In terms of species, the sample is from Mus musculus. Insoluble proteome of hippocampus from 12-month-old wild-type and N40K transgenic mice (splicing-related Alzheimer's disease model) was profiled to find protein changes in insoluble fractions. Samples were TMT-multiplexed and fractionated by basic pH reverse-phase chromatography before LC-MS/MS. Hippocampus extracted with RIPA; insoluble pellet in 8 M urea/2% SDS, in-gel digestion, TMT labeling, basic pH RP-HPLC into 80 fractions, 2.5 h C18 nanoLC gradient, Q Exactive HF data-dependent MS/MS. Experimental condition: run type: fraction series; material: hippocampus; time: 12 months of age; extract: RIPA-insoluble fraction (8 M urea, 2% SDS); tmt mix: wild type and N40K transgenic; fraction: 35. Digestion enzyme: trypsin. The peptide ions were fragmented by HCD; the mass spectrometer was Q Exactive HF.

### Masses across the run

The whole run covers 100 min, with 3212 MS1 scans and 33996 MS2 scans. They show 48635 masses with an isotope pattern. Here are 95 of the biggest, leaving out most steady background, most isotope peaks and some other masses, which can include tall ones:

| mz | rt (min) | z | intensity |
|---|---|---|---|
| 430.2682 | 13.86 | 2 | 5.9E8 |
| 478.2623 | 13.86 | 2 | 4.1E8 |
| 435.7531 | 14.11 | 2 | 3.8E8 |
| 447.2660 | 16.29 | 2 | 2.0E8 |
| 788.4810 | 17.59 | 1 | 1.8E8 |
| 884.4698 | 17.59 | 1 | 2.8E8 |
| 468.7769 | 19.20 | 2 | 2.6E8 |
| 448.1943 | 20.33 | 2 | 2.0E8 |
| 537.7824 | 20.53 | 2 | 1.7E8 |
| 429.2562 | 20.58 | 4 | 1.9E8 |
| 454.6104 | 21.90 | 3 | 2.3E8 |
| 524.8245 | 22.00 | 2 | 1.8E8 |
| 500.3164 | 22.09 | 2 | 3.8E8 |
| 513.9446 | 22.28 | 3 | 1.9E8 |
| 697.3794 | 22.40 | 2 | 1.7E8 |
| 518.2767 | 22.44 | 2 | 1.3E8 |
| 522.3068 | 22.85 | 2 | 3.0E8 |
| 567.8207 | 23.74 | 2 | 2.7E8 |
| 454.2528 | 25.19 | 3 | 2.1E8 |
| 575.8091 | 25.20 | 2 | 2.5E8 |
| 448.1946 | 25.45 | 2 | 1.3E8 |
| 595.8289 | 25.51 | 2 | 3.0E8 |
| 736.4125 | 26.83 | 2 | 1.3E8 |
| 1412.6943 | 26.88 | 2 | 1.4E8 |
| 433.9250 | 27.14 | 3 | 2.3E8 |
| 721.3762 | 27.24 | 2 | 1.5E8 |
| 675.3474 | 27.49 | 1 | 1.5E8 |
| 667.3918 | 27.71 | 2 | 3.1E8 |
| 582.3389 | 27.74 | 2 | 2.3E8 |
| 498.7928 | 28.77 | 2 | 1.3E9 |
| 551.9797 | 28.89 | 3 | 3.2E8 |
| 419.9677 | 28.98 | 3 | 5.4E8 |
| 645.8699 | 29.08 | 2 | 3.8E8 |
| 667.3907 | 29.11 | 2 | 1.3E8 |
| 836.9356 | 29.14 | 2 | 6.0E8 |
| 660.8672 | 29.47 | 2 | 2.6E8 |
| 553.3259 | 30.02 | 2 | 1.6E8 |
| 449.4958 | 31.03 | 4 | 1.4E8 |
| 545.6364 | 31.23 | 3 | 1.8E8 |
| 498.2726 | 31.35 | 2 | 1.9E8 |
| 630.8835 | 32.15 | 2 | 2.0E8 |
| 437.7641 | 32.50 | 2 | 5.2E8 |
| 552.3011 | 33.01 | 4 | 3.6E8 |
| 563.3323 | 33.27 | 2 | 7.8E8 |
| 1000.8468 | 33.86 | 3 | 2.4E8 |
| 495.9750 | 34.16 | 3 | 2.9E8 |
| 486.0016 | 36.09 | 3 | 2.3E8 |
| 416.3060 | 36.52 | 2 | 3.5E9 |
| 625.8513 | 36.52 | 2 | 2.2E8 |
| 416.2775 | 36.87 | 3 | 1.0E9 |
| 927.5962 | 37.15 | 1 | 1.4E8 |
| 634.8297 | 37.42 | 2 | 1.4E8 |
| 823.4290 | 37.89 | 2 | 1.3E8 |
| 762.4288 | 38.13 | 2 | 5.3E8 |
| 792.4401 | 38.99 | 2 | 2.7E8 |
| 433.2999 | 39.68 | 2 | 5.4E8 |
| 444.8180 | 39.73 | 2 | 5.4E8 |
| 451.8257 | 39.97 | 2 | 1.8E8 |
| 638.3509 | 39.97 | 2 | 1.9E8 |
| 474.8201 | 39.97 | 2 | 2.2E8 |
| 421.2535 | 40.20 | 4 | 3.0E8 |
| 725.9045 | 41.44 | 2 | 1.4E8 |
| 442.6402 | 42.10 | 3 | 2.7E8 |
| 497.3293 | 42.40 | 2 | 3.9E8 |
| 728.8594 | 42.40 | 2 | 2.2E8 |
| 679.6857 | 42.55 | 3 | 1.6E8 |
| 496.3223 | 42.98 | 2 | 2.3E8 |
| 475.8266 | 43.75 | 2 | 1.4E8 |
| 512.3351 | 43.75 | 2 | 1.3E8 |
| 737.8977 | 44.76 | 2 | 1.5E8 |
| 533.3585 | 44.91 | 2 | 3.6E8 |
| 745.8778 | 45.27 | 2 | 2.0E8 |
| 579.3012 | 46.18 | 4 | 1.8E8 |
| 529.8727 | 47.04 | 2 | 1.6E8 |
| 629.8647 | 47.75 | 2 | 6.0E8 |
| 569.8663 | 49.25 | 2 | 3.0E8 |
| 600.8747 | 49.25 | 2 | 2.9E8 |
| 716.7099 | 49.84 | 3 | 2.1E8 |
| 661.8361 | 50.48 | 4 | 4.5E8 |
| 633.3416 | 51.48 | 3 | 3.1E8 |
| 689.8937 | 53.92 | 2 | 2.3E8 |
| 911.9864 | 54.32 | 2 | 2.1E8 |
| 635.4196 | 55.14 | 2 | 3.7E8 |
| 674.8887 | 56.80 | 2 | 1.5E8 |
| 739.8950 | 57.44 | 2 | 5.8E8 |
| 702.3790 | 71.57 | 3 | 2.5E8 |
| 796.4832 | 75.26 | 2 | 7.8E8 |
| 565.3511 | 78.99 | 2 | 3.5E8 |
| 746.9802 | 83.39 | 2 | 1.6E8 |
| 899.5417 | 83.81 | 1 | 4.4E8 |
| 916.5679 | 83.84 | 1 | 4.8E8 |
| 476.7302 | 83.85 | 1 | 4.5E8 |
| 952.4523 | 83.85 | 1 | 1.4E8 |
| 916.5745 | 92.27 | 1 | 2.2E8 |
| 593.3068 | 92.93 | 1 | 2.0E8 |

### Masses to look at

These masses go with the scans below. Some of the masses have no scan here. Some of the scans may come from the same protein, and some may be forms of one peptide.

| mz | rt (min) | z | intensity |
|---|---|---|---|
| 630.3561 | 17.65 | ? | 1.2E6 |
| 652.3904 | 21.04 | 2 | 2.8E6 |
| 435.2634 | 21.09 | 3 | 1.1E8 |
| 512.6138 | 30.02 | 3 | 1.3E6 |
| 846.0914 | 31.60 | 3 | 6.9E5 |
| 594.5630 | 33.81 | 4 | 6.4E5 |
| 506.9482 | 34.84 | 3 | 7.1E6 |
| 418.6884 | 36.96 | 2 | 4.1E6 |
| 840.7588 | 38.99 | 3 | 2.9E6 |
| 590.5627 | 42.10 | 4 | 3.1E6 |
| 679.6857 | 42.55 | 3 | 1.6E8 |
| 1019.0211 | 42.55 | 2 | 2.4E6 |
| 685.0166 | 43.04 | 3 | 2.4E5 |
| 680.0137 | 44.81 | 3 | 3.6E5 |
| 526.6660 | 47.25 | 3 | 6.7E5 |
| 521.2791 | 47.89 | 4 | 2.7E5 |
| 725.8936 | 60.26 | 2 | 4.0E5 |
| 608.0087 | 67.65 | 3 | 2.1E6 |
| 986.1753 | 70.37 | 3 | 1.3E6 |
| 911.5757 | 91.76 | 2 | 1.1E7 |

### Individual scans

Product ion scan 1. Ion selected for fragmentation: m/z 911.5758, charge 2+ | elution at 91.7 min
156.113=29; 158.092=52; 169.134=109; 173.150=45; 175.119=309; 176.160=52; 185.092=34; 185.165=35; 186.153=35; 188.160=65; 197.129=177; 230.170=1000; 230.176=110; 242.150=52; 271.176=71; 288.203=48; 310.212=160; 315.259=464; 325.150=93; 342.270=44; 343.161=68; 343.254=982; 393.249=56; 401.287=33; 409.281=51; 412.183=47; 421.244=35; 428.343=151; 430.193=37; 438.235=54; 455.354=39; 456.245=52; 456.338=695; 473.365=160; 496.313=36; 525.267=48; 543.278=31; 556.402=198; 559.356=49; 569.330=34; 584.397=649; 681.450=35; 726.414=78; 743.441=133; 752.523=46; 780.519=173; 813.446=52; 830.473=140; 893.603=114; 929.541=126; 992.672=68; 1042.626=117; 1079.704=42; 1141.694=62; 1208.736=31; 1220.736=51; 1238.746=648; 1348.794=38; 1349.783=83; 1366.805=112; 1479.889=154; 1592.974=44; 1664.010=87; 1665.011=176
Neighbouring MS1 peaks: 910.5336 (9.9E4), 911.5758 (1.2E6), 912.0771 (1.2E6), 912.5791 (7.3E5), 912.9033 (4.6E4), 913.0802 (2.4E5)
Ion assignments: y1 +R = 175.119 | y2 +L = 288.203 | y3 +I = 401.287 | y5 +GT = 559.356 | y7 +PS = 743.441 | y8 +S = 830.473 | y9 +V = 929.541 | y10 +I = 1042.626 | y11 +V = 1141.694 | y12 +P = 1238.746 | y13 +Q = 1366.805 | y14 +L = 1479.889 | b1 +[TMT6plex]-L = 343.254 | b2 +L = 456.338 | b3 +Q = 584.397 | b4 +P = 681.450 | b5 +V = 780.519 | b6 +I = 893.603 | b7 +V = 992.672 | b8 +S = 1079.704 | y1-NH3 = 158.092 | y2-NH3 = 271.176 | y7-NH3 = 726.414 | y8-NH3 = 813.446 | y12-H2O = 1220.736 | y13-H2O = 1348.794 | y13-NH3 = 1349.783 | a1 = 315.259 | a2 = 428.343 | a3 = 556.402 | a5 = 752.523 | internal-PV-CO = 169.134 | internal-SP = 185.092 | internal-PV = 197.129 | internal-LQ = 242.150 | internal-PVI = 310.212 | internal-PSGT = 343.161 | internal-PVIV = 409.281 | internal-PSGTI = 456.245 | internal-PVIVS = 496.313 | internal-PSGTIL = 569.330 | intact tag = 230.170
Rank 1: [TMT6plex]-LLQPVIVSPSGTILR
Match confidence: very high
From: Syntaxin-binding protein 5 (Stxbp5, Q8K400)

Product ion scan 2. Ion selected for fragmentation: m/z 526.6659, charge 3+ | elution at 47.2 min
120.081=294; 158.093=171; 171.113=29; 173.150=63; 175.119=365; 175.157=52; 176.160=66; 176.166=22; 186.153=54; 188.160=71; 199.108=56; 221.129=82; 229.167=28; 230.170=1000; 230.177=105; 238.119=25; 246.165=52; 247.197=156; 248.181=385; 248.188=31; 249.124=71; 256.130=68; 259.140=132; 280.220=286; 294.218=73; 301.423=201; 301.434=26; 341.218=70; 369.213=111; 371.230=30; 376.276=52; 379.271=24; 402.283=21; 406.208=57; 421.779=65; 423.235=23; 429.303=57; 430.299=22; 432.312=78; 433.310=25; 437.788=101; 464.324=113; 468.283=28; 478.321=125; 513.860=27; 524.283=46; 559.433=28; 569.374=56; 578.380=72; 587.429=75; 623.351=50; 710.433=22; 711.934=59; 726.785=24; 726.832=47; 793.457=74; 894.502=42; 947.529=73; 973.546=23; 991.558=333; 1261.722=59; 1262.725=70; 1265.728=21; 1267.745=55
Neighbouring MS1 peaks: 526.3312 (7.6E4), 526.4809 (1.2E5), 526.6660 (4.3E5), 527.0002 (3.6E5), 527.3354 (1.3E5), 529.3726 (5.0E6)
Ion assignments: y1 +R = 175.119 | y3 +FT = 423.235 | y4 +T = 524.283 | y5 +V = 623.351 | y7 +GL = 793.457 | y8 +T = 894.502 | y9 +P = 991.558 | b1 +[TMT6plex]-K[TMT6plex] = 587.429 | b1++ = 294.218 | b4++ +PTG = 421.779 | b5++ +L = 478.321 | b7++ +VT = 578.380 | y1-NH3 = 158.093 | y2-NH3 = 259.140 | y3-NH3 = 406.208 | y9-H2O = 973.546 | b7-H2O++ = 569.374 | a1 = 559.433 | internal-PTG-H2O = 238.119 | internal-PTG = 256.130 | internal-PTGL = 369.213 | internal-TGLV = 371.230 | internal-PTGLV = 468.283 | F immonium = 120.081 | intact tag = 230.170
Rank 1: [TMT6plex]-K[TMT6plex]PTGLVTFTR
Match confidence: very high
From: Poly(ADP-ribose) glycohydrolase (Parg, O88622)

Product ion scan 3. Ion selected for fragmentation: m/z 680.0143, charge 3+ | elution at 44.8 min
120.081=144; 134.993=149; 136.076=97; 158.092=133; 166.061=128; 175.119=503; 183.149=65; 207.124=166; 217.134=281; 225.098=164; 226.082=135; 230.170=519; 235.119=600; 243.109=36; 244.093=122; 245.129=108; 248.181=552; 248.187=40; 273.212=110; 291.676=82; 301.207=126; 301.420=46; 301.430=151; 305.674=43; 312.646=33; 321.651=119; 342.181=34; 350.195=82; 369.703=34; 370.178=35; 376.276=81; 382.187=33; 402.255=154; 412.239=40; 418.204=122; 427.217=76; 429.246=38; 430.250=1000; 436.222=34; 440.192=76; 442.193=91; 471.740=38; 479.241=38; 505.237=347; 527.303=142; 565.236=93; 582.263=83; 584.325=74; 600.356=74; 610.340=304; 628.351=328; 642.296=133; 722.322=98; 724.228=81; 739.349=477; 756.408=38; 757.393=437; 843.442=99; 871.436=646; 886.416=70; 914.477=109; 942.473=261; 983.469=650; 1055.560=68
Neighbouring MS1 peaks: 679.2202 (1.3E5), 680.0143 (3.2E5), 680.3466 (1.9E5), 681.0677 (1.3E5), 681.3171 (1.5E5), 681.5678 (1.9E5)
Ion assignments: y1 +R = 175.119 | y4 +AGD = 418.204 | y5 +S = 505.237 | y6 +H = 642.296 | y6++ = 321.651 | y7 +P = 739.349 | y7++ = 370.178 | y8 +F = 886.416 | y9 +P = 983.469 | b1 +[TMT6plex]-A = 301.207 | b2 +E = 430.250 | b3 +P = 527.303 | b4 +T = 628.351 | b5 +Q = 756.408 | b6 +N[Deamidated] = 871.436 | b7 +A = 942.473 | b8 +L = 1055.560 | y1-NH3 = 158.092 | y6-H2O++ = 312.646 | y7-NH3 = 722.322 | b2-H2O = 412.239 | b4-H2O = 610.340 | a1 = 273.212 | a2 = 402.255 | a4 = 600.356 | a6 = 843.442 | a7 = 914.477 | internal-PH-CO = 207.124 | internal-PF-CO = 217.134 | internal-HS = 225.098 | internal-PH = 235.119 | internal-QN[Deamidated] = 244.093 | internal-PF = 245.129 | internal-PFP = 342.181 | internal-FPH = 382.187 | internal-ALPF = 429.246 | internal-PTQN[Deamidated] = 442.193 | internal-PFPH = 479.241 | internal-PHSAGD = 565.236 | F immonium = 120.081 | intact tag = 230.170
Rank 1: [TMT6plex]-AEPTQN[Deamidated]ALPFPHSAGDR
Match confidence: low
Close rivals: [TMT6plex]-AEPTQ[Deamidated]NALPFPHSAGDR [low]
The fragments leave the site open.
From: Homer protein homolog 1 (Homer1, Q9Z2Y3)

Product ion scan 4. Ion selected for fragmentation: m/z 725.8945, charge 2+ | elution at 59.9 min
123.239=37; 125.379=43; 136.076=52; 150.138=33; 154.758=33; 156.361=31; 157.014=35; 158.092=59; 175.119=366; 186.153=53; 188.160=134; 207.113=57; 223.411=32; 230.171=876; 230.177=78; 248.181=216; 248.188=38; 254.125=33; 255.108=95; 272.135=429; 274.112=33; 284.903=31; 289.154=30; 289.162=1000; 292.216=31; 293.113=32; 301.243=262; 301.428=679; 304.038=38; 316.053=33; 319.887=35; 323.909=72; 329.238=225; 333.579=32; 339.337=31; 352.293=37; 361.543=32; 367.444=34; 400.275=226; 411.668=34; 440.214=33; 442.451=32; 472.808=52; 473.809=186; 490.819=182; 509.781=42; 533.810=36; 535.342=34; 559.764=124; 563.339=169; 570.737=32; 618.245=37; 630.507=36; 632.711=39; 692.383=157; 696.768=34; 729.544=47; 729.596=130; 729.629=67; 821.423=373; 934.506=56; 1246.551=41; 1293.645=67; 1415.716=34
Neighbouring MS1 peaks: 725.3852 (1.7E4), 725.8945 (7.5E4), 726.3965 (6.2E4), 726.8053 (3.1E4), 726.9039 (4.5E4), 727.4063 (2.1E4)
Ion assignments: y1 +R = 175.119 | y2 +N = 289.162 | b1 +[TMT6plex]-V = 329.238 | b2 +A = 400.275 | b3 +Y = 563.339 | b4 +E = 692.383 | b5 +E = 821.423 | b6 +L = 934.506 | y1-NH3 = 158.092 | y2-NH3 = 272.135 | a1 = 301.243 | a3 = 535.342 | internal-YE = 293.113 | Y immonium = 136.076 | intact tag = 230.171
Rank 1: [TMT6plex]-VAYEELLDNR
Match confidence: very high
From: Isoform 2 of Seizure 6-like protein 2 (Sez6l2, Q4V9Z5-2) (or a close relative)

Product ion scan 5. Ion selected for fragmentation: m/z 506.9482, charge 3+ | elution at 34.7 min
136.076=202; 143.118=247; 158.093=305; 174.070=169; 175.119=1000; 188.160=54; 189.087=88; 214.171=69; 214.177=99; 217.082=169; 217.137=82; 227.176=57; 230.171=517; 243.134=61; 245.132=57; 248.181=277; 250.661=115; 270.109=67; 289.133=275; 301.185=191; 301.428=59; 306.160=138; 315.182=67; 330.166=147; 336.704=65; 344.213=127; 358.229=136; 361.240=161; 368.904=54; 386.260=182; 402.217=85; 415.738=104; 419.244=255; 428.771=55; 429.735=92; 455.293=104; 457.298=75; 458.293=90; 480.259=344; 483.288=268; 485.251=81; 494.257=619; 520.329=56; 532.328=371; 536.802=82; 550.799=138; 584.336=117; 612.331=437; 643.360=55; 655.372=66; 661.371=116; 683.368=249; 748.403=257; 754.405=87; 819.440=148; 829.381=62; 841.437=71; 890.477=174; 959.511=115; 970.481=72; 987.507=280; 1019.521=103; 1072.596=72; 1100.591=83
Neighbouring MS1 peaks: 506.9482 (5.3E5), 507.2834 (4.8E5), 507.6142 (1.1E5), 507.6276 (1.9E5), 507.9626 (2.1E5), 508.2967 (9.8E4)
Ion assignments: y1 +R = 175.119 | y2 +M = 306.160 | y3 +L = 419.244 | y4 +L = 532.328 | y5 +E = 661.371 | y6 +S = 748.403 | y7 +A = 819.440 | y8 +A = 890.477 | y9 +E = 1019.521 | b1 +[TMT6plex]-N = 344.213 | b2++ +R = 250.661 | b3++ +E = 315.182 | b6++ +AAS = 429.735 | b7 +E = 987.507 | b7++ = 494.257 | b8 +L = 1100.591 | b8++ = 550.799 | y1-NH3 = 158.093 | y2-NH3 = 289.133 | y3-NH3 = 402.217 | y5-H2O = 643.360 | b2-NH3 = 483.288 | b3-NH3 = 612.331 | b4-NH3 = 683.368 | b5-NH3 = 754.405 | b6-NH3 = 841.437 | b7-NH3 = 970.481 | b7-H2O++ = 485.251 | a7 = 959.511 | a8 = 1072.596 | internal-SE-CO = 189.087 | internal-SE = 217.082 | internal-LM-CO = 217.137 | internal-LL = 227.176 | internal-EL = 243.134 | internal-LM = 245.132 | internal-SEL = 330.166 | intact tag = 230.171
Rank 1: [TMT6plex]-NREAASELLMR
Match confidence: very high
From: Spectrin beta chain, non-erythrocytic 1 (Sptbn1, Q62261)

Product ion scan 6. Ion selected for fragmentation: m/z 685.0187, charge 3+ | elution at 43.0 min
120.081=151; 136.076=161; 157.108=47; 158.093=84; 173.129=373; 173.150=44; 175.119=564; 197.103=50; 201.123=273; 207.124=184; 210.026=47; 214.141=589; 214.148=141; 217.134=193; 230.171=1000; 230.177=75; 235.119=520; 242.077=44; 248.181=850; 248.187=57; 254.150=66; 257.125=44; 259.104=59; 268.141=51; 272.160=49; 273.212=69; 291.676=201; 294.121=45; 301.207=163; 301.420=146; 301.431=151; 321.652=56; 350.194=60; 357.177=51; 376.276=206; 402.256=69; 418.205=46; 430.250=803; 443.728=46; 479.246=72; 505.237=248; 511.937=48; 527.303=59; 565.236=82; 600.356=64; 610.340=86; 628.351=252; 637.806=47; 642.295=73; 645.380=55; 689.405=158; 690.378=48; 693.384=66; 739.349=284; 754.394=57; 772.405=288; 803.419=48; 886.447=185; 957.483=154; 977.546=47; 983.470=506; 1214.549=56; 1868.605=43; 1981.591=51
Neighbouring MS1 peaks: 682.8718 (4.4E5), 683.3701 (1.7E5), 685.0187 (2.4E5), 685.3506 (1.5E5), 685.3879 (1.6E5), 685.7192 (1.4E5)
Ion assignments: no assignments
Rank 1: no reliable match

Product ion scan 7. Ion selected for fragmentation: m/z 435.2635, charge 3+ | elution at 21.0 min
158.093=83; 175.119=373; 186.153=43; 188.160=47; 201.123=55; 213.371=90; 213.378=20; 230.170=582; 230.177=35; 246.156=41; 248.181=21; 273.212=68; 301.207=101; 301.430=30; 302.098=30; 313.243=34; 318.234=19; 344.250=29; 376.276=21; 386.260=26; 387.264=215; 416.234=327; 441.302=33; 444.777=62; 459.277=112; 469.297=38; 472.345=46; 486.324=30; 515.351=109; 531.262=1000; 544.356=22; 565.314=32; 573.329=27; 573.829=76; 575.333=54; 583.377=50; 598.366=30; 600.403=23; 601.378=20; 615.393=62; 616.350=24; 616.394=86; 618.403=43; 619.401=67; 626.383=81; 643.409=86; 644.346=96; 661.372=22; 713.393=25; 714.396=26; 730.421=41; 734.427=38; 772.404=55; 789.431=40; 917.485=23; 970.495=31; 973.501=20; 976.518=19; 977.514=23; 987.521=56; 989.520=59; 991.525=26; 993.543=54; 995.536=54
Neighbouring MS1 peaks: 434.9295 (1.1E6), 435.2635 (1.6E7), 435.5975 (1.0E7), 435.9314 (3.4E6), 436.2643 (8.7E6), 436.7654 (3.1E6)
Ion assignments: y1 +R = 175.119 | y4++ +IQK[TMT6plex] = 387.264 | y5++ +D = 444.777 | b1 +[TMT6plex]-A = 301.207 | b2 +D = 416.234 | b3 +D = 531.262 | b4 +I = 644.346 | b5 +Q = 772.404 | y1-NH3 = 158.093 | y2-NH3 = 515.351 | y3-NH3 = 643.409 | a1 = 273.212 | a4 = 616.350 | internal-QK[TMT6plex] = 486.324 | intact tag = 230.170
Rank 1: [TMT6plex]-ADDIQK[TMT6plex]R
Match confidence: high
Close rivals: [TMT6plex]-ADDLQK[TMT6plex]R [very low]
The I/L forms fit the peaks equally well.
From: Spectrin beta chain, non-erythrocytic 1 (Sptbn1, Q62261)

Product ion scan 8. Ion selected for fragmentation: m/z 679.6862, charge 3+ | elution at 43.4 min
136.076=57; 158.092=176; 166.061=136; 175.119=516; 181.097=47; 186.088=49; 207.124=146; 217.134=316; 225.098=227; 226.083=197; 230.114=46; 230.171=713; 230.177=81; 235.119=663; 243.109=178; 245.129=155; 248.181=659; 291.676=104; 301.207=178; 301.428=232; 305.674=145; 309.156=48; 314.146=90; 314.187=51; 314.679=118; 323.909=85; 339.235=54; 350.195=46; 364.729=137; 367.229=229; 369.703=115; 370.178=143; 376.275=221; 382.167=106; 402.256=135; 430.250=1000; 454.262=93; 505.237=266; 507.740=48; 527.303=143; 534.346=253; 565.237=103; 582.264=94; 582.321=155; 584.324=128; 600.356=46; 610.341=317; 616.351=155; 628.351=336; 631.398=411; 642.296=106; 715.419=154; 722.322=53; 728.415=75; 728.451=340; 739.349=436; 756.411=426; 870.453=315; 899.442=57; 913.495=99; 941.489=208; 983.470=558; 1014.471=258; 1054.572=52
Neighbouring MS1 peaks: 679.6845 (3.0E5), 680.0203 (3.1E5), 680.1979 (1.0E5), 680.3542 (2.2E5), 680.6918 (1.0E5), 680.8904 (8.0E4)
Ion assignments: y1 +R = 175.119 | y5 = 505.237 | y6 +H = 642.296 | y7 +P = 739.349 | y7++ = 370.178 | y9 +PF = 983.470 | b1 +[TMT6plex]-A = 301.207 | b2 +E = 430.250 | b3 +P = 527.303 | b4 +T = 628.351 | b5 +Q = 756.411 | b6 +N = 870.453 | b7 +A = 941.489 | b8 +L = 1054.572 | y1-NH3 = 158.092 | y7-NH3 = 722.322 | b4-H2O = 610.341 | a2 = 402.256 | a4 = 600.356 | a5 = 728.415 | a7 = 913.495 | internal-NA = 186.088 | internal-PH-CO = 207.124 | internal-PF-CO = 217.134 | internal-HS = 225.098 | internal-TQ = 230.114 | internal-PH = 235.119 | internal-QN = 243.109 | internal-PF = 245.129 | internal-QNA = 314.146 | internal-PHSAGD = 565.237 | intact tag = 230.171
Rank 1: [TMT6plex]-AEPTQNALPFPHSAGDR
Match confidence: very high
From: Homer protein homolog 1 (Homer1, Q9Z2Y3)

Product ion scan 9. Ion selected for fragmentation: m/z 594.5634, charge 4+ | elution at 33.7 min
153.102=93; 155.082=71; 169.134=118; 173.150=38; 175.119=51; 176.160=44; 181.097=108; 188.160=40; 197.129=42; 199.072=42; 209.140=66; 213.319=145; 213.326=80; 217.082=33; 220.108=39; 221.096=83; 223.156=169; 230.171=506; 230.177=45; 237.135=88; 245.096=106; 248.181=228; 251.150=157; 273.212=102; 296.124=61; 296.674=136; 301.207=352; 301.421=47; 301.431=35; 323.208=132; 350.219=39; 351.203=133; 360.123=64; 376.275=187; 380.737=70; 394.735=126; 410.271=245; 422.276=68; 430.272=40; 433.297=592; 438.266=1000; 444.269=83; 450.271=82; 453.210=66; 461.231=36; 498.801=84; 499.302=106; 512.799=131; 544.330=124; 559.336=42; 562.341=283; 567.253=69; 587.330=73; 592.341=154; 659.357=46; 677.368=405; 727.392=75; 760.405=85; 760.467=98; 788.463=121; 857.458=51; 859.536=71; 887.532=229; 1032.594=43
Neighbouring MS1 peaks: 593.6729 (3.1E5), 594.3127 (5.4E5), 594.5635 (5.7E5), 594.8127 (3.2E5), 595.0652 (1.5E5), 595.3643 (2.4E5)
Ion assignments: y1 +K[TMT6plex] = 376.275 | y2 +G = 433.297 | y3 +E = 562.341 | y4 +D = 677.368 | y6++ +P[Oxidation]M = 461.231 | b1 +[TMT6plex]-A = 301.207 | b2 +H = 438.266 | b4 +PG = 592.341 | b4++ = 296.674 | b6 +PV = 788.463 | b6++ = 394.735 | b7 +V = 887.532 | b7++ = 444.269 | b8++ +H = 512.799 | b12++ = 727.392 | y3-H2O = 544.330 | y4-H2O = 659.357 | y8-NH3++ = 567.253 | a1 = 273.212 | a2 = 410.271 | a6 = 760.467 | a7 = 859.536 | internal-PG = 155.082 | internal-PV-CO = 169.134 | internal-PV = 197.129 | internal-VH-CO = 209.140 | internal-HI-CO = 223.156 | internal-VH = 237.135 | internal-P[Oxidation]M = 245.096 | internal-HI = 251.150 | internal-VHI = 350.219 | internal-PGPV = 351.203 | internal-P[Oxidation]MD = 360.123 | internal-PGPVV = 450.271 | internal-HISD = 453.210 | internal-PGPVVH = 587.330 | intact tag = 230.171
Rank 1: [TMT6plex]-AHPGPVVHISDNP[Oxidation]MDEGK[TMT6plex] picked at isotope +1
Match confidence: low
Close rivals: [TMT6plex]-AHPGPVVHISDNPM[Oxidation]DEGK[TMT6plex] picked at isotope +1 [low]
The fragments leave the site open.
From: Syntaxin-binding protein 5 (Stxbp5, Q8K400)

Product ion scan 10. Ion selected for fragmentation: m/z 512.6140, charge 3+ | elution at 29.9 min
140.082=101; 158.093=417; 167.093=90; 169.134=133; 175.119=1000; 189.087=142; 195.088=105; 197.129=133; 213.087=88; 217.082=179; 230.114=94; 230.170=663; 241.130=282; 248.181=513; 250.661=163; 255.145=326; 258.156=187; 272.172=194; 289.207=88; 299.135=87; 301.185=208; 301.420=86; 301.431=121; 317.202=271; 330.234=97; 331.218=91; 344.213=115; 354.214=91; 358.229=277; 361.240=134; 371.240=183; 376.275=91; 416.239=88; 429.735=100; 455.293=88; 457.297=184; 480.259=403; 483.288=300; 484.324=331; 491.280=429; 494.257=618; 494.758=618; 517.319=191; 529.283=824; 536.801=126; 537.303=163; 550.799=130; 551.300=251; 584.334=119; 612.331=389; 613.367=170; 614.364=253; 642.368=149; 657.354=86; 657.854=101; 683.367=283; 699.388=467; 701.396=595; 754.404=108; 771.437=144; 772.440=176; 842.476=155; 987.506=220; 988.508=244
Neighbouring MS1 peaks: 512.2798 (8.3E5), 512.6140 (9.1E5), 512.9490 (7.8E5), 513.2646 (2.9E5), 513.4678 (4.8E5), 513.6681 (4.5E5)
Ion assignments: y1 +R = 175.119 | b1 +[TMT6plex]-N = 344.213 | b2++ +R = 250.661 | b5 +EAA = 771.437 | b6++ +S = 429.735 | b7 +E = 987.506 | b7++ = 494.257 | b8++ +L = 550.799 | y1-NH3 = 158.093 | y2-CH4SO = 258.156 | y3-CH4SO = 371.240 | y4-CH4SO = 484.324 | y5-CH4SO = 613.367 | y8-CH4SO = 842.476 | b2-NH3 = 483.288 | b3-NH3 = 612.331 | b4-NH3 = 683.367 | b5-NH3 = 754.404 | internal-AAS = 230.114 | intact tag = 230.170 | b7++ iso1 = 494.758 | b8++ iso1 = 551.300 | b5 iso1 = 772.440 | b7 iso1 = 988.508
Rank 1: [TMT6plex]-NREAASELLM[Oxidation]R picked at isotope +1
Match confidence: very high
From: Spectrin beta chain, non-erythrocytic 1 (Sptbn1, Q62261)

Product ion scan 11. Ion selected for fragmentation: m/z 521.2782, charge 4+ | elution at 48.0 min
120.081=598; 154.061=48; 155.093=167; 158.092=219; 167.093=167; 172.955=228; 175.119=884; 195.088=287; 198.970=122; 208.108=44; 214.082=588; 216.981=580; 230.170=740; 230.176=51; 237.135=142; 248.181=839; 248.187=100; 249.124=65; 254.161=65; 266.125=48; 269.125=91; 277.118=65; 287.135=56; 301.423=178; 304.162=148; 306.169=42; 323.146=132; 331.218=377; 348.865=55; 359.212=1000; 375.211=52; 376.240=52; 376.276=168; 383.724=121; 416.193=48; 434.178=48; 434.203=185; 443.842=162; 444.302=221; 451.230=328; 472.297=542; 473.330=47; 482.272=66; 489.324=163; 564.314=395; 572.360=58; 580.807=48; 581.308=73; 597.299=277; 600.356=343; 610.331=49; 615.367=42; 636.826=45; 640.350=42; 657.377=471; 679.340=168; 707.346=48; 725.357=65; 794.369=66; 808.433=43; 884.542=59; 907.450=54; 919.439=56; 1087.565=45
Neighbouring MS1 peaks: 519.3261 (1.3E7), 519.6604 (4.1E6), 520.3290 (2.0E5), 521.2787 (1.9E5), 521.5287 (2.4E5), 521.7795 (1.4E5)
Ion assignments: y1 +R = 175.119 | y2 +E = 304.162 | y3 +F = 451.230 | y4 +I = 564.314 | y5 +D = 679.340 | y6 +D = 794.369 | y7 +I = 907.450 | y9++ +PR = 580.807 | b1 +[TMT6plex]-E = 359.212 | b2 +I = 472.297 | b3 +Q = 600.356 | b4 +G = 657.377 | y1-NH3 = 158.092 | y2-NH3 = 287.135 | y3-NH3 = 434.203 | b4-NH3 = 640.350 | a1 = 331.218 | a2 = 444.302 | a3 = 572.360 | internal-GH-CO = 167.093 | internal-GH = 195.088 | internal-FE-CO = 249.124 | internal-PR = 254.161 | internal-HQ = 266.125 | internal-FE = 277.118 | internal-QGH = 323.146 | internal-PRID = 482.272 | internal-PRIDD = 597.299 | F immonium = 120.081 | intact tag = 230.170
Rank 1: [TMT6plex]-EIQGHQPRIDDIFER
Match confidence: very high
From: Spectrin beta chain, non-erythrocytic 1 (Sptbn1, Q62261)

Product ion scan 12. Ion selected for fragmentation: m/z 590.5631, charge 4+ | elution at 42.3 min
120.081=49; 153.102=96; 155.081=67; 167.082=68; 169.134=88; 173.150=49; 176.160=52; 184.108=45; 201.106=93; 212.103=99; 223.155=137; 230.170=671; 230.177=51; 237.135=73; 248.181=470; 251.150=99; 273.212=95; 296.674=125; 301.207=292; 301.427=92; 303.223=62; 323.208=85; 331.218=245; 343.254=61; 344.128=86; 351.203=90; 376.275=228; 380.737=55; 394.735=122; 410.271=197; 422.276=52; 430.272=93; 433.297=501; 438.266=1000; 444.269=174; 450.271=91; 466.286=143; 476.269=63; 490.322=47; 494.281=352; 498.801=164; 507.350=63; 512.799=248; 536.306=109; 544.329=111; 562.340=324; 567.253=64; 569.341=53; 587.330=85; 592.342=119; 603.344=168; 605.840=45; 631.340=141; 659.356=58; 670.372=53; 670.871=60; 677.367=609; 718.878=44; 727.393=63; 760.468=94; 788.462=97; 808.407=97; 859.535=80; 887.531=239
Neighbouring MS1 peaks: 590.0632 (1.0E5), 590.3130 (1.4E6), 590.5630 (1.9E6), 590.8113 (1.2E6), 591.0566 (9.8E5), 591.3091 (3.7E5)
Ion assignments: y1 +K[TMT6plex] = 376.275 | y2 +G = 433.297 | y3 +E = 562.340 | y4 +D = 677.367 | y5 +M = 808.407 | b1 +[TMT6plex]-A = 301.207 | b2 +H = 438.266 | b4 +PG = 592.342 | b4++ = 296.674 | b6 +PV = 788.462 | b6++ = 394.735 | b7 +V = 887.531 | b7++ = 444.269 | b8++ +H = 512.799 | b9++ +I = 569.341 | b11++ +SD = 670.372 | b12++ +N = 727.393 | y3-H2O = 544.329 | y4-H2O = 659.356 | b12-NH3++ = 718.878 | a1 = 273.212 | a2 = 410.271 | a6 = 760.468 | a7 = 859.535 | internal-PG = 155.081 | internal-NP-CO = 184.108 | internal-NP = 212.103 | internal-HI-CO = 223.155 | internal-VH = 237.135 | internal-HI = 251.150 | internal-PMD = 344.128 | internal-PGPV = 351.203 | internal-PGPVV = 450.271 | internal-PGPVVH = 587.330 | intact tag = 230.170 | b11++ iso1 = 670.871
Rank 1: [TMT6plex]-AHPGPVVHISDNPMDEGK[TMT6plex] picked at isotope +1
Match confidence: very high
From: Syntaxin-binding protein 5 (Stxbp5, Q8K400)

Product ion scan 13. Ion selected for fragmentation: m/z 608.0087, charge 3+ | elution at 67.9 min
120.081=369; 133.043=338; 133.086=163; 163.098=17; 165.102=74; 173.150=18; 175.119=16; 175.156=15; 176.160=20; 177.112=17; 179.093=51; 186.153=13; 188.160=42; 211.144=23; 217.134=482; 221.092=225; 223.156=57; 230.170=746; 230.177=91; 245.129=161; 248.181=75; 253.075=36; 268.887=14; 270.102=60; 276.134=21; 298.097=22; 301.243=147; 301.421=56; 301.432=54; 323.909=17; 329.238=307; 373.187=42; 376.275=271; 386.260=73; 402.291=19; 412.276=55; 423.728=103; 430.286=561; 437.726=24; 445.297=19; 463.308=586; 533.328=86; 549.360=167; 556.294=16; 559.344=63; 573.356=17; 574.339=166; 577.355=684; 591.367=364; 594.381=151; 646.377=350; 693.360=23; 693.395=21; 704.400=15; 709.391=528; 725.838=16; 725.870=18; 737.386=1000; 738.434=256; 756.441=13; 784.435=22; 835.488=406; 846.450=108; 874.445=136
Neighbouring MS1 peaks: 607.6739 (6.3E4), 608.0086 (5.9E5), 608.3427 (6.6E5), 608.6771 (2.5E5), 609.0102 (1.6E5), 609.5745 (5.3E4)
Ion assignments: y1 +K[TMT6plex] = 376.275 | y2 +S = 463.308 | y3 +Q = 591.367 | y4 +F = 738.434 | y5 +P = 835.488 | b1 +[TMT6plex]-V = 329.238 | b2 +T = 430.286 | b3 +F = 577.355 | b4 +C[Carbamidomethyl] = 737.386 | b5 +H = 874.445 | b5++ = 437.726 | y2-H2O = 445.297 | y2-H2O++ = 223.156 | y3-H2O = 573.356 | y3-NH3 = 574.339 | b2-H2O = 412.276 | b3-H2O = 559.344 | a1 = 301.243 | a2 = 402.291 | a3 = 549.360 | a4 = 709.391 | a5 = 846.450 | internal-LP = 211.144 | internal-PF-CO = 217.134 | internal-PF = 245.129 | internal-C[Carbamidomethyl]H-CO = 270.102 | internal-FQ = 276.134 | internal-C[Carbamidomethyl]H = 298.097 | internal-PFQ = 373.187 | F immonium = 120.081 | C(cam) immonium = 133.043 | intact tag = 230.170
Rank 1: [TMT6plex]-VTFC[Carbamidomethyl]HLPFQSK[TMT6plex]
Match confidence: very high
From: Syntaxin-binding protein 5 (Stxbp5, Q8K400)

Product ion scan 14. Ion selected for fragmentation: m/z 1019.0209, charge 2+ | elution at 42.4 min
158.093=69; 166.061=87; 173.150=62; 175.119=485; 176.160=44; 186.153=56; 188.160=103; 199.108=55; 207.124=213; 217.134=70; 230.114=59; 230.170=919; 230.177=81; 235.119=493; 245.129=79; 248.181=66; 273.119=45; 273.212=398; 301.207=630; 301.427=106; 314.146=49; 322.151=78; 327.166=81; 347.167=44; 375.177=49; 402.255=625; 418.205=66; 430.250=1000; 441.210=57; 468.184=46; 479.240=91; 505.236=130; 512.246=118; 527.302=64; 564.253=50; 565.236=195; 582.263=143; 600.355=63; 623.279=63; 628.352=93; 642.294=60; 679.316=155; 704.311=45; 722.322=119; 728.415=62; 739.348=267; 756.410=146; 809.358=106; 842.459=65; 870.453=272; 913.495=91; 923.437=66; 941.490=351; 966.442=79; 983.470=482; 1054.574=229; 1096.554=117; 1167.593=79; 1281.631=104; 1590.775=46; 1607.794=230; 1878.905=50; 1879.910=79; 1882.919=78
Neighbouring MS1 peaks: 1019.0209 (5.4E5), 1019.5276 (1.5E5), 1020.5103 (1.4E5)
Same neutral mass as scan 8, in a different charge state. Recurring here: scan 8's b6, b7, b8, y1, y5, y6, y7 and y9.
Ion assignments: y1 +R = 175.119 | y3 +GD = 347.167 | y4 +A = 418.205 | y5 +S = 505.236 | y6 +H = 642.294 | y7 +P = 739.348 | y9 +PF = 983.470 | y10 +L = 1096.554 | y11 +A = 1167.593 | y12 +N = 1281.631 | y15 +PTQ = 1607.794 | b1 +[TMT6plex]-A = 301.207 | b2 +E = 430.250 | b3 +P = 527.302 | b4 +T = 628.352 | b5 +Q = 756.410 | b6 +N = 870.453 | b7 +A = 941.490 | b8 +L = 1054.574 | y1-NH3 = 158.093 | y2-NH3 = 273.119 | y7-NH3 = 722.322 | y9-NH3 = 966.442 | y15-NH3 = 1590.775 | a1 = 273.212 | a2 = 402.255 | a4 = 600.355 | a5 = 728.415 | a6 = 842.459 | a7 = 913.495 | internal-PT = 199.108 | internal-PH-CO = 207.124 | internal-PF-CO = 217.134 | internal-TQ = 230.114 | internal-PH = 235.119 | internal-PF = 245.129 | internal-QNA = 314.146 | internal-PHS = 322.151 | internal-PTQ = 327.166 | internal-PTQN = 441.210 | internal-PFPH = 479.240 | internal-PTQNA = 512.246 | internal-PHSAGD = 565.236 | intact tag = 230.170
Rank 1: [TMT6plex]-AEPTQNALPFPHSAGDR
Match confidence: very high
From: Homer protein homolog 1 (Homer1, Q9Z2Y3)

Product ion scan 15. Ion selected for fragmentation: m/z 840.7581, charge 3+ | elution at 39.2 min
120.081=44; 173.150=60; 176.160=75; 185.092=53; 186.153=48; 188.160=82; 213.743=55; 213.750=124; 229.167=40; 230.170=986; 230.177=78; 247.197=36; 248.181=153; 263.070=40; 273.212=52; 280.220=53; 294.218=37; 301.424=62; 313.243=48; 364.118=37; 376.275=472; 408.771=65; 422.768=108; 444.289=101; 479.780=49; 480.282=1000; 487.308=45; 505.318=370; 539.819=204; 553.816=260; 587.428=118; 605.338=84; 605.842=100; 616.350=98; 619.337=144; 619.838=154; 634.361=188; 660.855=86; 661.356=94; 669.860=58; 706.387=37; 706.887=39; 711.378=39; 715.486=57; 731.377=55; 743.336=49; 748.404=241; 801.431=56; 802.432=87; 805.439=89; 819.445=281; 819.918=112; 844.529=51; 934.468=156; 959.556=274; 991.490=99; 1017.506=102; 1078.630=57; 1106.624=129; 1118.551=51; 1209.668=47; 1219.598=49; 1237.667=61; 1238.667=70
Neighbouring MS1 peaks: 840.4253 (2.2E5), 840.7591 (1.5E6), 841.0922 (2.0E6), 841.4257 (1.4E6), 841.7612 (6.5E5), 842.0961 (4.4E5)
Ion assignments: y1 +K[TMT6plex] = 376.275 | y2 +E = 505.318 | y3 +E = 634.361 | y4 +N = 748.404 | y5 +A = 819.445 | y6 +D = 934.468 | b1 +[TMT6plex]-K[TMT6plex] = 587.428 | b1++ = 294.218 | b2 +Q = 715.486 | b3 +E = 844.529 | b3++ = 422.768 | b4 +D = 959.556 | b4++ = 480.282 | b5 +F = 1106.624 | b5++ = 553.816 | b6 +M = 1237.667 | b6++ = 619.337 | b7++ +T = 669.860 | y2-H2O = 487.308 | y3-H2O = 616.350 | y4-NH3 = 731.377 | y5-H2O = 801.431 | y7-CH4SO = 1017.506 | y8-CH4SO = 1118.551 | y9-CH4SO = 1219.598 | b7-H2O++ = 660.855 | b8-H2O++ = 711.378 | a5 = 1078.630 | a6 = 1209.668 | internal-M[Oxidation]D = 263.070 | internal-TM[Oxidation]D = 364.118 | F immonium = 120.081 | intact tag = 230.170 | b6++ iso1 = 619.838 | b7-H2O++ iso1 = 661.356 | b6 iso1 = 1238.667
Rank 1: [TMT6plex]-K[TMT6plex]QEDFMTTM[Oxidation]DANEEK[TMT6plex]
Match confidence: very high
From: Spectrin beta chain, non-erythrocytic 1 (Sptbn1, Q62261)

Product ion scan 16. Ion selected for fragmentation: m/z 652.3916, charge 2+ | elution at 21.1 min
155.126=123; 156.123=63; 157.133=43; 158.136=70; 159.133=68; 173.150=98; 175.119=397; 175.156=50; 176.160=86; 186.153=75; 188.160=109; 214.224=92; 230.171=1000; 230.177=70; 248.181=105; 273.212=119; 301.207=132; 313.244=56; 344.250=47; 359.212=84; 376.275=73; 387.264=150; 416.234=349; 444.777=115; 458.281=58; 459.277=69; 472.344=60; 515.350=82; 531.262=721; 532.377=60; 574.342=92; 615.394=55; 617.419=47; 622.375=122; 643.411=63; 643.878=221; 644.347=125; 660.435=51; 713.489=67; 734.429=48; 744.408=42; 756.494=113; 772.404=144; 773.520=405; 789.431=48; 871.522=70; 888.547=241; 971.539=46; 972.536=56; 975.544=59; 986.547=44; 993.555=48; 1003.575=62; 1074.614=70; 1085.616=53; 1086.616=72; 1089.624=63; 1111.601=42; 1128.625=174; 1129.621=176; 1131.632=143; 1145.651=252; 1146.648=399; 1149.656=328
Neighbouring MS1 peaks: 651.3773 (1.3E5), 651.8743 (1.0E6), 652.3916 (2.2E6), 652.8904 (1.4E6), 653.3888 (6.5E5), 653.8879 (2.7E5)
Same neutral mass as scan 7, at another charge and at about the same time. Shared peaks include scan 7's b1, b2, b3, b4, b5, y1, y4++ and y5++.
Ion assignments: y1 +R = 175.119 | y2 +K[TMT6plex] = 532.377 | y3 +Q = 660.435 | y4 +I = 773.520 | y4++ = 387.264 | y5 +D = 888.547 | y5++ = 444.777 | y6 +D = 1003.575 | b1 +[TMT6plex]-A = 301.207 | b2 +D = 416.234 | b3 +D = 531.262 | b4 +I = 644.347 | b5 +Q = 772.404 | y2-NH3 = 515.350 | y3-NH3 = 643.411 | y4-NH3 = 756.494 | y5-NH3 = 871.522 | y6-NH3 = 986.547 | a1 = 273.212 | a5 = 744.408 | prec-NH3++ = 643.878 | intact tag = 230.171
Rank 1: [TMT6plex]-ADDIQK[TMT6plex]R
Match confidence: high
Close rivals: [TMT6plex]-ADDLQK[TMT6plex]R [very low]
The I/L forms fit the peaks equally well.
From: Spectrin beta chain, non-erythrocytic 1 (Sptbn1, Q62261)

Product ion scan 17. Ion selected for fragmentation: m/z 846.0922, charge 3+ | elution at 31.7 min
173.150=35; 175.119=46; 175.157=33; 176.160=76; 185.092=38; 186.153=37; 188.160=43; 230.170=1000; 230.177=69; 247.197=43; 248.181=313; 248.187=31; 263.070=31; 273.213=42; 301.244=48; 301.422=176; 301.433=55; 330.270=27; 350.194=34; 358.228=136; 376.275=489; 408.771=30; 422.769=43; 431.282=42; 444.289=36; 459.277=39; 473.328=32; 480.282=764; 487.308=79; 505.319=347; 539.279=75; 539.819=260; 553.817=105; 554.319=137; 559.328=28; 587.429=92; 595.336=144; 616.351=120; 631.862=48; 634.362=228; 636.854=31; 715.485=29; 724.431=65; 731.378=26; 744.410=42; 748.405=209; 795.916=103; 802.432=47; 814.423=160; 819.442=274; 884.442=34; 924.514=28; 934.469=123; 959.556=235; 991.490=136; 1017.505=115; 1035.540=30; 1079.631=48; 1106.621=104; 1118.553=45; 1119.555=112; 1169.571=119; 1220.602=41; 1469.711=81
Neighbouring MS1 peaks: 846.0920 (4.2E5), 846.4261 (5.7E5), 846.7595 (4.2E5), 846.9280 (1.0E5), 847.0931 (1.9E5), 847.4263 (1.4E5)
Compared with scan 15, this peptide measures about 16.00 Da heavier. Shared peaks include that scan's b5, b5++, y1, y2, y3, y4, y5 and y6.
Ion assignments: y1 +K[TMT6plex] = 376.275 | y2 +E = 505.319 | y3 +E = 634.362 | y4 +N = 748.405 | y5 +A = 819.442 | y6 +D = 934.469 | b1 +[TMT6plex]-K[TMT6plex] = 587.429 | b2 +Q = 715.485 | b3++ +E = 422.769 | b4 +D = 959.556 | b4++ = 480.282 | b5 +F = 1106.621 | b5++ = 553.817 | y2-H2O = 487.308 | y3-H2O = 616.351 | y4-NH3 = 731.378 | y7-CH4SO = 1017.505 | y8-CH4SO = 1118.553 | internal-M[Oxidation]D = 263.070 | intact tag = 230.170 | b5++ iso1 = 554.319
Rank 1: [TMT6plex]-K[TMT6plex]QEDFM[Oxidation]TTM[Oxidation]DANEEK[TMT6plex]
Match confidence: very high
From: Spectrin beta chain, non-erythrocytic 1 (Sptbn1, Q62261)

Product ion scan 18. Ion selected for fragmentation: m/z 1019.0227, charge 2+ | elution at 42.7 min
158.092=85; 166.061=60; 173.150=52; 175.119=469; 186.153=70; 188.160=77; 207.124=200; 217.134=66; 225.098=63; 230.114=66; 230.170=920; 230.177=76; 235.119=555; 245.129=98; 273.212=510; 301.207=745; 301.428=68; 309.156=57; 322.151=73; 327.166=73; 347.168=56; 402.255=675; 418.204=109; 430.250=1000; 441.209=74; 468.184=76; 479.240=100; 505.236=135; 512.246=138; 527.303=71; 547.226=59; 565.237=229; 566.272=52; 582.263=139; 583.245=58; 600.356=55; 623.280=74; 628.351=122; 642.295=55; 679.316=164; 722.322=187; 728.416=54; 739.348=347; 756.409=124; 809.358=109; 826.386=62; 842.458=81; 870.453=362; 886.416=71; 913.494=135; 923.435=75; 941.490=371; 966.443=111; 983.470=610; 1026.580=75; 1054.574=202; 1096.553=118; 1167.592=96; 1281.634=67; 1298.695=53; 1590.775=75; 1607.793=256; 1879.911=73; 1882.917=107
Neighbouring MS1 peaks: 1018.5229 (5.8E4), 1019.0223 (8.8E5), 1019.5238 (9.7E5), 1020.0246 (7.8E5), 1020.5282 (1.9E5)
Same precursor as scan 14 and at about the same time. Recurring here: that scan's y5, y6, y7, y9, y10, y11, y12 and y15.
Ion assignments: y1 +R = 175.119 | y3 +GD = 347.168 | y4 +A = 418.204 | y5 +S = 505.236 | y6 +H = 642.295 | y7 +P = 739.348 | y8 +F = 886.416 | y9 +P = 983.470 | y10 +L = 1096.553 | y11 +A = 1167.592 | y12 +N = 1281.634 | y15 +PTQ = 1607.793 | b1 +[TMT6plex]-A = 301.207 | b2 +E = 430.250 | b3 +P = 527.303 | b4 +T = 628.351 | b5 +Q = 756.409 | b6 +N = 870.453 | b7 +A = 941.490 | b8 +L = 1054.574 | b10 +PF = 1298.695 | y1-NH3 = 158.092 | y7-NH3 = 722.322 | y9-NH3 = 966.443 | y15-NH3 = 1590.775 | a1 = 273.212 | a2 = 402.255 | a4 = 600.356 | a5 = 728.416 | a6 = 842.458 | a7 = 913.494 | a8 = 1026.580 | internal-PH-CO = 207.124 | internal-PF-CO = 217.134 | internal-HS = 225.098 | internal-TQ = 230.114 | internal-PH = 235.119 | internal-PF = 245.129 | internal-PTQ-H2O = 309.156 | internal-PHS = 322.151 | internal-PTQ = 327.166 | internal-PTQN = 441.209 | internal-PFPH = 479.240 | internal-PTQNA = 512.246 | internal-PHSAGD = 565.237 | internal-PFPHS = 566.272 | intact tag = 230.170
Rank 1: [TMT6plex]-AEPTQNALPFPHSAGDR
Match confidence: very high
From: Homer protein homolog 1 (Homer1, Q9Z2Y3)

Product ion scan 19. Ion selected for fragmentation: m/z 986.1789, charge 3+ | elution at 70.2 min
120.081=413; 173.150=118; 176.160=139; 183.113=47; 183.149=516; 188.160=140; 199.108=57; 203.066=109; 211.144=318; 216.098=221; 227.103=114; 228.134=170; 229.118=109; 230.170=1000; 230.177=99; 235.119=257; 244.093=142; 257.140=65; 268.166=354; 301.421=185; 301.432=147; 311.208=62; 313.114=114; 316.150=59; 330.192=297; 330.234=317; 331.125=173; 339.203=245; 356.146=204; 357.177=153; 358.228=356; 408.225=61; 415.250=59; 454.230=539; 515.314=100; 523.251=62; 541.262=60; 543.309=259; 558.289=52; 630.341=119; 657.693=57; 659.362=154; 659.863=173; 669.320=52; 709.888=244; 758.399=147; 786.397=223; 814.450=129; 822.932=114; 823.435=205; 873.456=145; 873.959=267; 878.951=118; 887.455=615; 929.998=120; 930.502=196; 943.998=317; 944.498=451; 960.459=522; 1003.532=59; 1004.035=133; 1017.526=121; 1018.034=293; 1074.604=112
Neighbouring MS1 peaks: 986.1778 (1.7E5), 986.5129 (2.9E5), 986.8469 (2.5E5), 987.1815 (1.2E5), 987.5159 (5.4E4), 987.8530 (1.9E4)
Ion assignments: y8 = 786.397 | b1 +[TMT6plex]-Q = 358.228 | b2 +G = 415.250 | b4 +GA = 543.309 | b5 +S = 630.341 | b6 +Q = 758.399 | b8 +SD = 960.459 | b9++ +K[TMT6plex] = 659.362 | b10++ +T = 709.888 | b12++ +PE = 822.932 | b13++ +E = 887.455 | b14++ +L = 943.998 | b15++ +F = 1017.526 | y2-H2O = 228.134 | y2-NH3 = 229.118 | y3-NH3 = 316.150 | a1 = 330.234 | a4 = 515.314 | internal-GAS = 216.098 | internal-GAD = 244.093 | internal-PLG = 268.166 | internal-QSD-H2O = 313.114 | internal-QSD = 331.125 | internal-PLGA = 339.203 | internal-PEE = 356.146 | internal-LGAD = 357.177 | internal-PLGAD = 454.230 | internal-PLGADS = 541.262 | F immonium = 120.081 | intact tag = 230.170 | b9++ iso1 = 659.863 | b12++ iso1 = 823.435 | b14++ iso1 = 944.498
Rank 1: [TMT6plex]-QGGASQSDK[TMT6plex]TPEELFHPLGADSQV
Match confidence: very high
From: Solute carrier family 2, facilitated glucose transporter member 1 (Slc2a1, P17809)

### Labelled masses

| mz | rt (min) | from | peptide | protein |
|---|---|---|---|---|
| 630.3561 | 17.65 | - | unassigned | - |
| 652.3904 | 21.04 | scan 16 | [TMT6plex]-ADDIQK[TMT6plex]R | Sptbn1 |
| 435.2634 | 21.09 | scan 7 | [TMT6plex]-ADDIQK[TMT6plex]R | Sptbn1 |
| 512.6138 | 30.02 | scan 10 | [TMT6plex]-NREAASELLM[Oxidation]R picked at isotope +1 | Sptbn1 |
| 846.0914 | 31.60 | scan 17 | [TMT6plex]-K[TMT6plex]QEDFM[Oxidation]TTM[Oxidation]DANEEK[TMT6plex] | Sptbn1 |
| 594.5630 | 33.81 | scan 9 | [TMT6plex]-AHPGPVVHISDNP[Oxidation]MDEGK[TMT6plex] picked at isotope +1 (site uncertain) | Stxbp5 |
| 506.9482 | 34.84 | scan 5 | [TMT6plex]-NREAASELLMR | Sptbn1 |
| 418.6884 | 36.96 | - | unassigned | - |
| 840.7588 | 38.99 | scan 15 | [TMT6plex]-K[TMT6plex]QEDFMTTM[Oxidation]DANEEK[TMT6plex] | Sptbn1 |
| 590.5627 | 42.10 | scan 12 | [TMT6plex]-AHPGPVVHISDNPMDEGK[TMT6plex] picked at isotope +1 | Stxbp5 |
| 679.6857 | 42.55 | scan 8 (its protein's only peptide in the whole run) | [TMT6plex]-AEPTQNALPFPHSAGDR | Homer1 (rests on one peptide) |
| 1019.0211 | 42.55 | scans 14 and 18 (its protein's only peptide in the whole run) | [TMT6plex]-AEPTQNALPFPHSAGDR | Homer1 (rests on one peptide) |
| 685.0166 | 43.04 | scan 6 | unassigned | - |
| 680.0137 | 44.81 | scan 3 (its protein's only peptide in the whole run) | [TMT6plex]-AEPTQN[Deamidated]ALPFPHSAGDR (site uncertain) | Homer1 (rests on one peptide) |
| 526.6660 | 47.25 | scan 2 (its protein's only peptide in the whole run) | [TMT6plex]-K[TMT6plex]PTGLVTFTR | Parg (rests on one peptide) |
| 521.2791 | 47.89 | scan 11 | [TMT6plex]-EIQGHQPRIDDIFER | Sptbn1 |
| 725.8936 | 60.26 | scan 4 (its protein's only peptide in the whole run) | [TMT6plex]-VAYEELLDNR | Sez6l2 (or a close relative) (rests on one peptide) |
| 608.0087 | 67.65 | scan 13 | [TMT6plex]-VTFC[Carbamidomethyl]HLPFQSK[TMT6plex] | Stxbp5 |
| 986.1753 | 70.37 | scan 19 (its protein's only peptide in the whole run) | [TMT6plex]-QGGASQSDK[TMT6plex]TPEELFHPLGADSQV | Slc2a1 (rests on one peptide) |
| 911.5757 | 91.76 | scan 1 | [TMT6plex]-LLQPVIVSPSGTILR | Stxbp5 |

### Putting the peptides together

- Scans 1, 9, 12 and 13: 3 peptides of Syntaxin-binding protein 5 (Stxbp5, Q8K400). These scans cover residues 146-156, 194-211 and 840-854 of its 1152 residues.
- Scans 5, 7, 10, 11, 15, 16 and 17: 4 peptides of Spectrin beta chain, non-erythrocytic 1 (Sptbn1, Q62261). These scans cover residues 1210-1224, 1260-1270, 1533-1547 and 1879-1885 of its 2363 residues.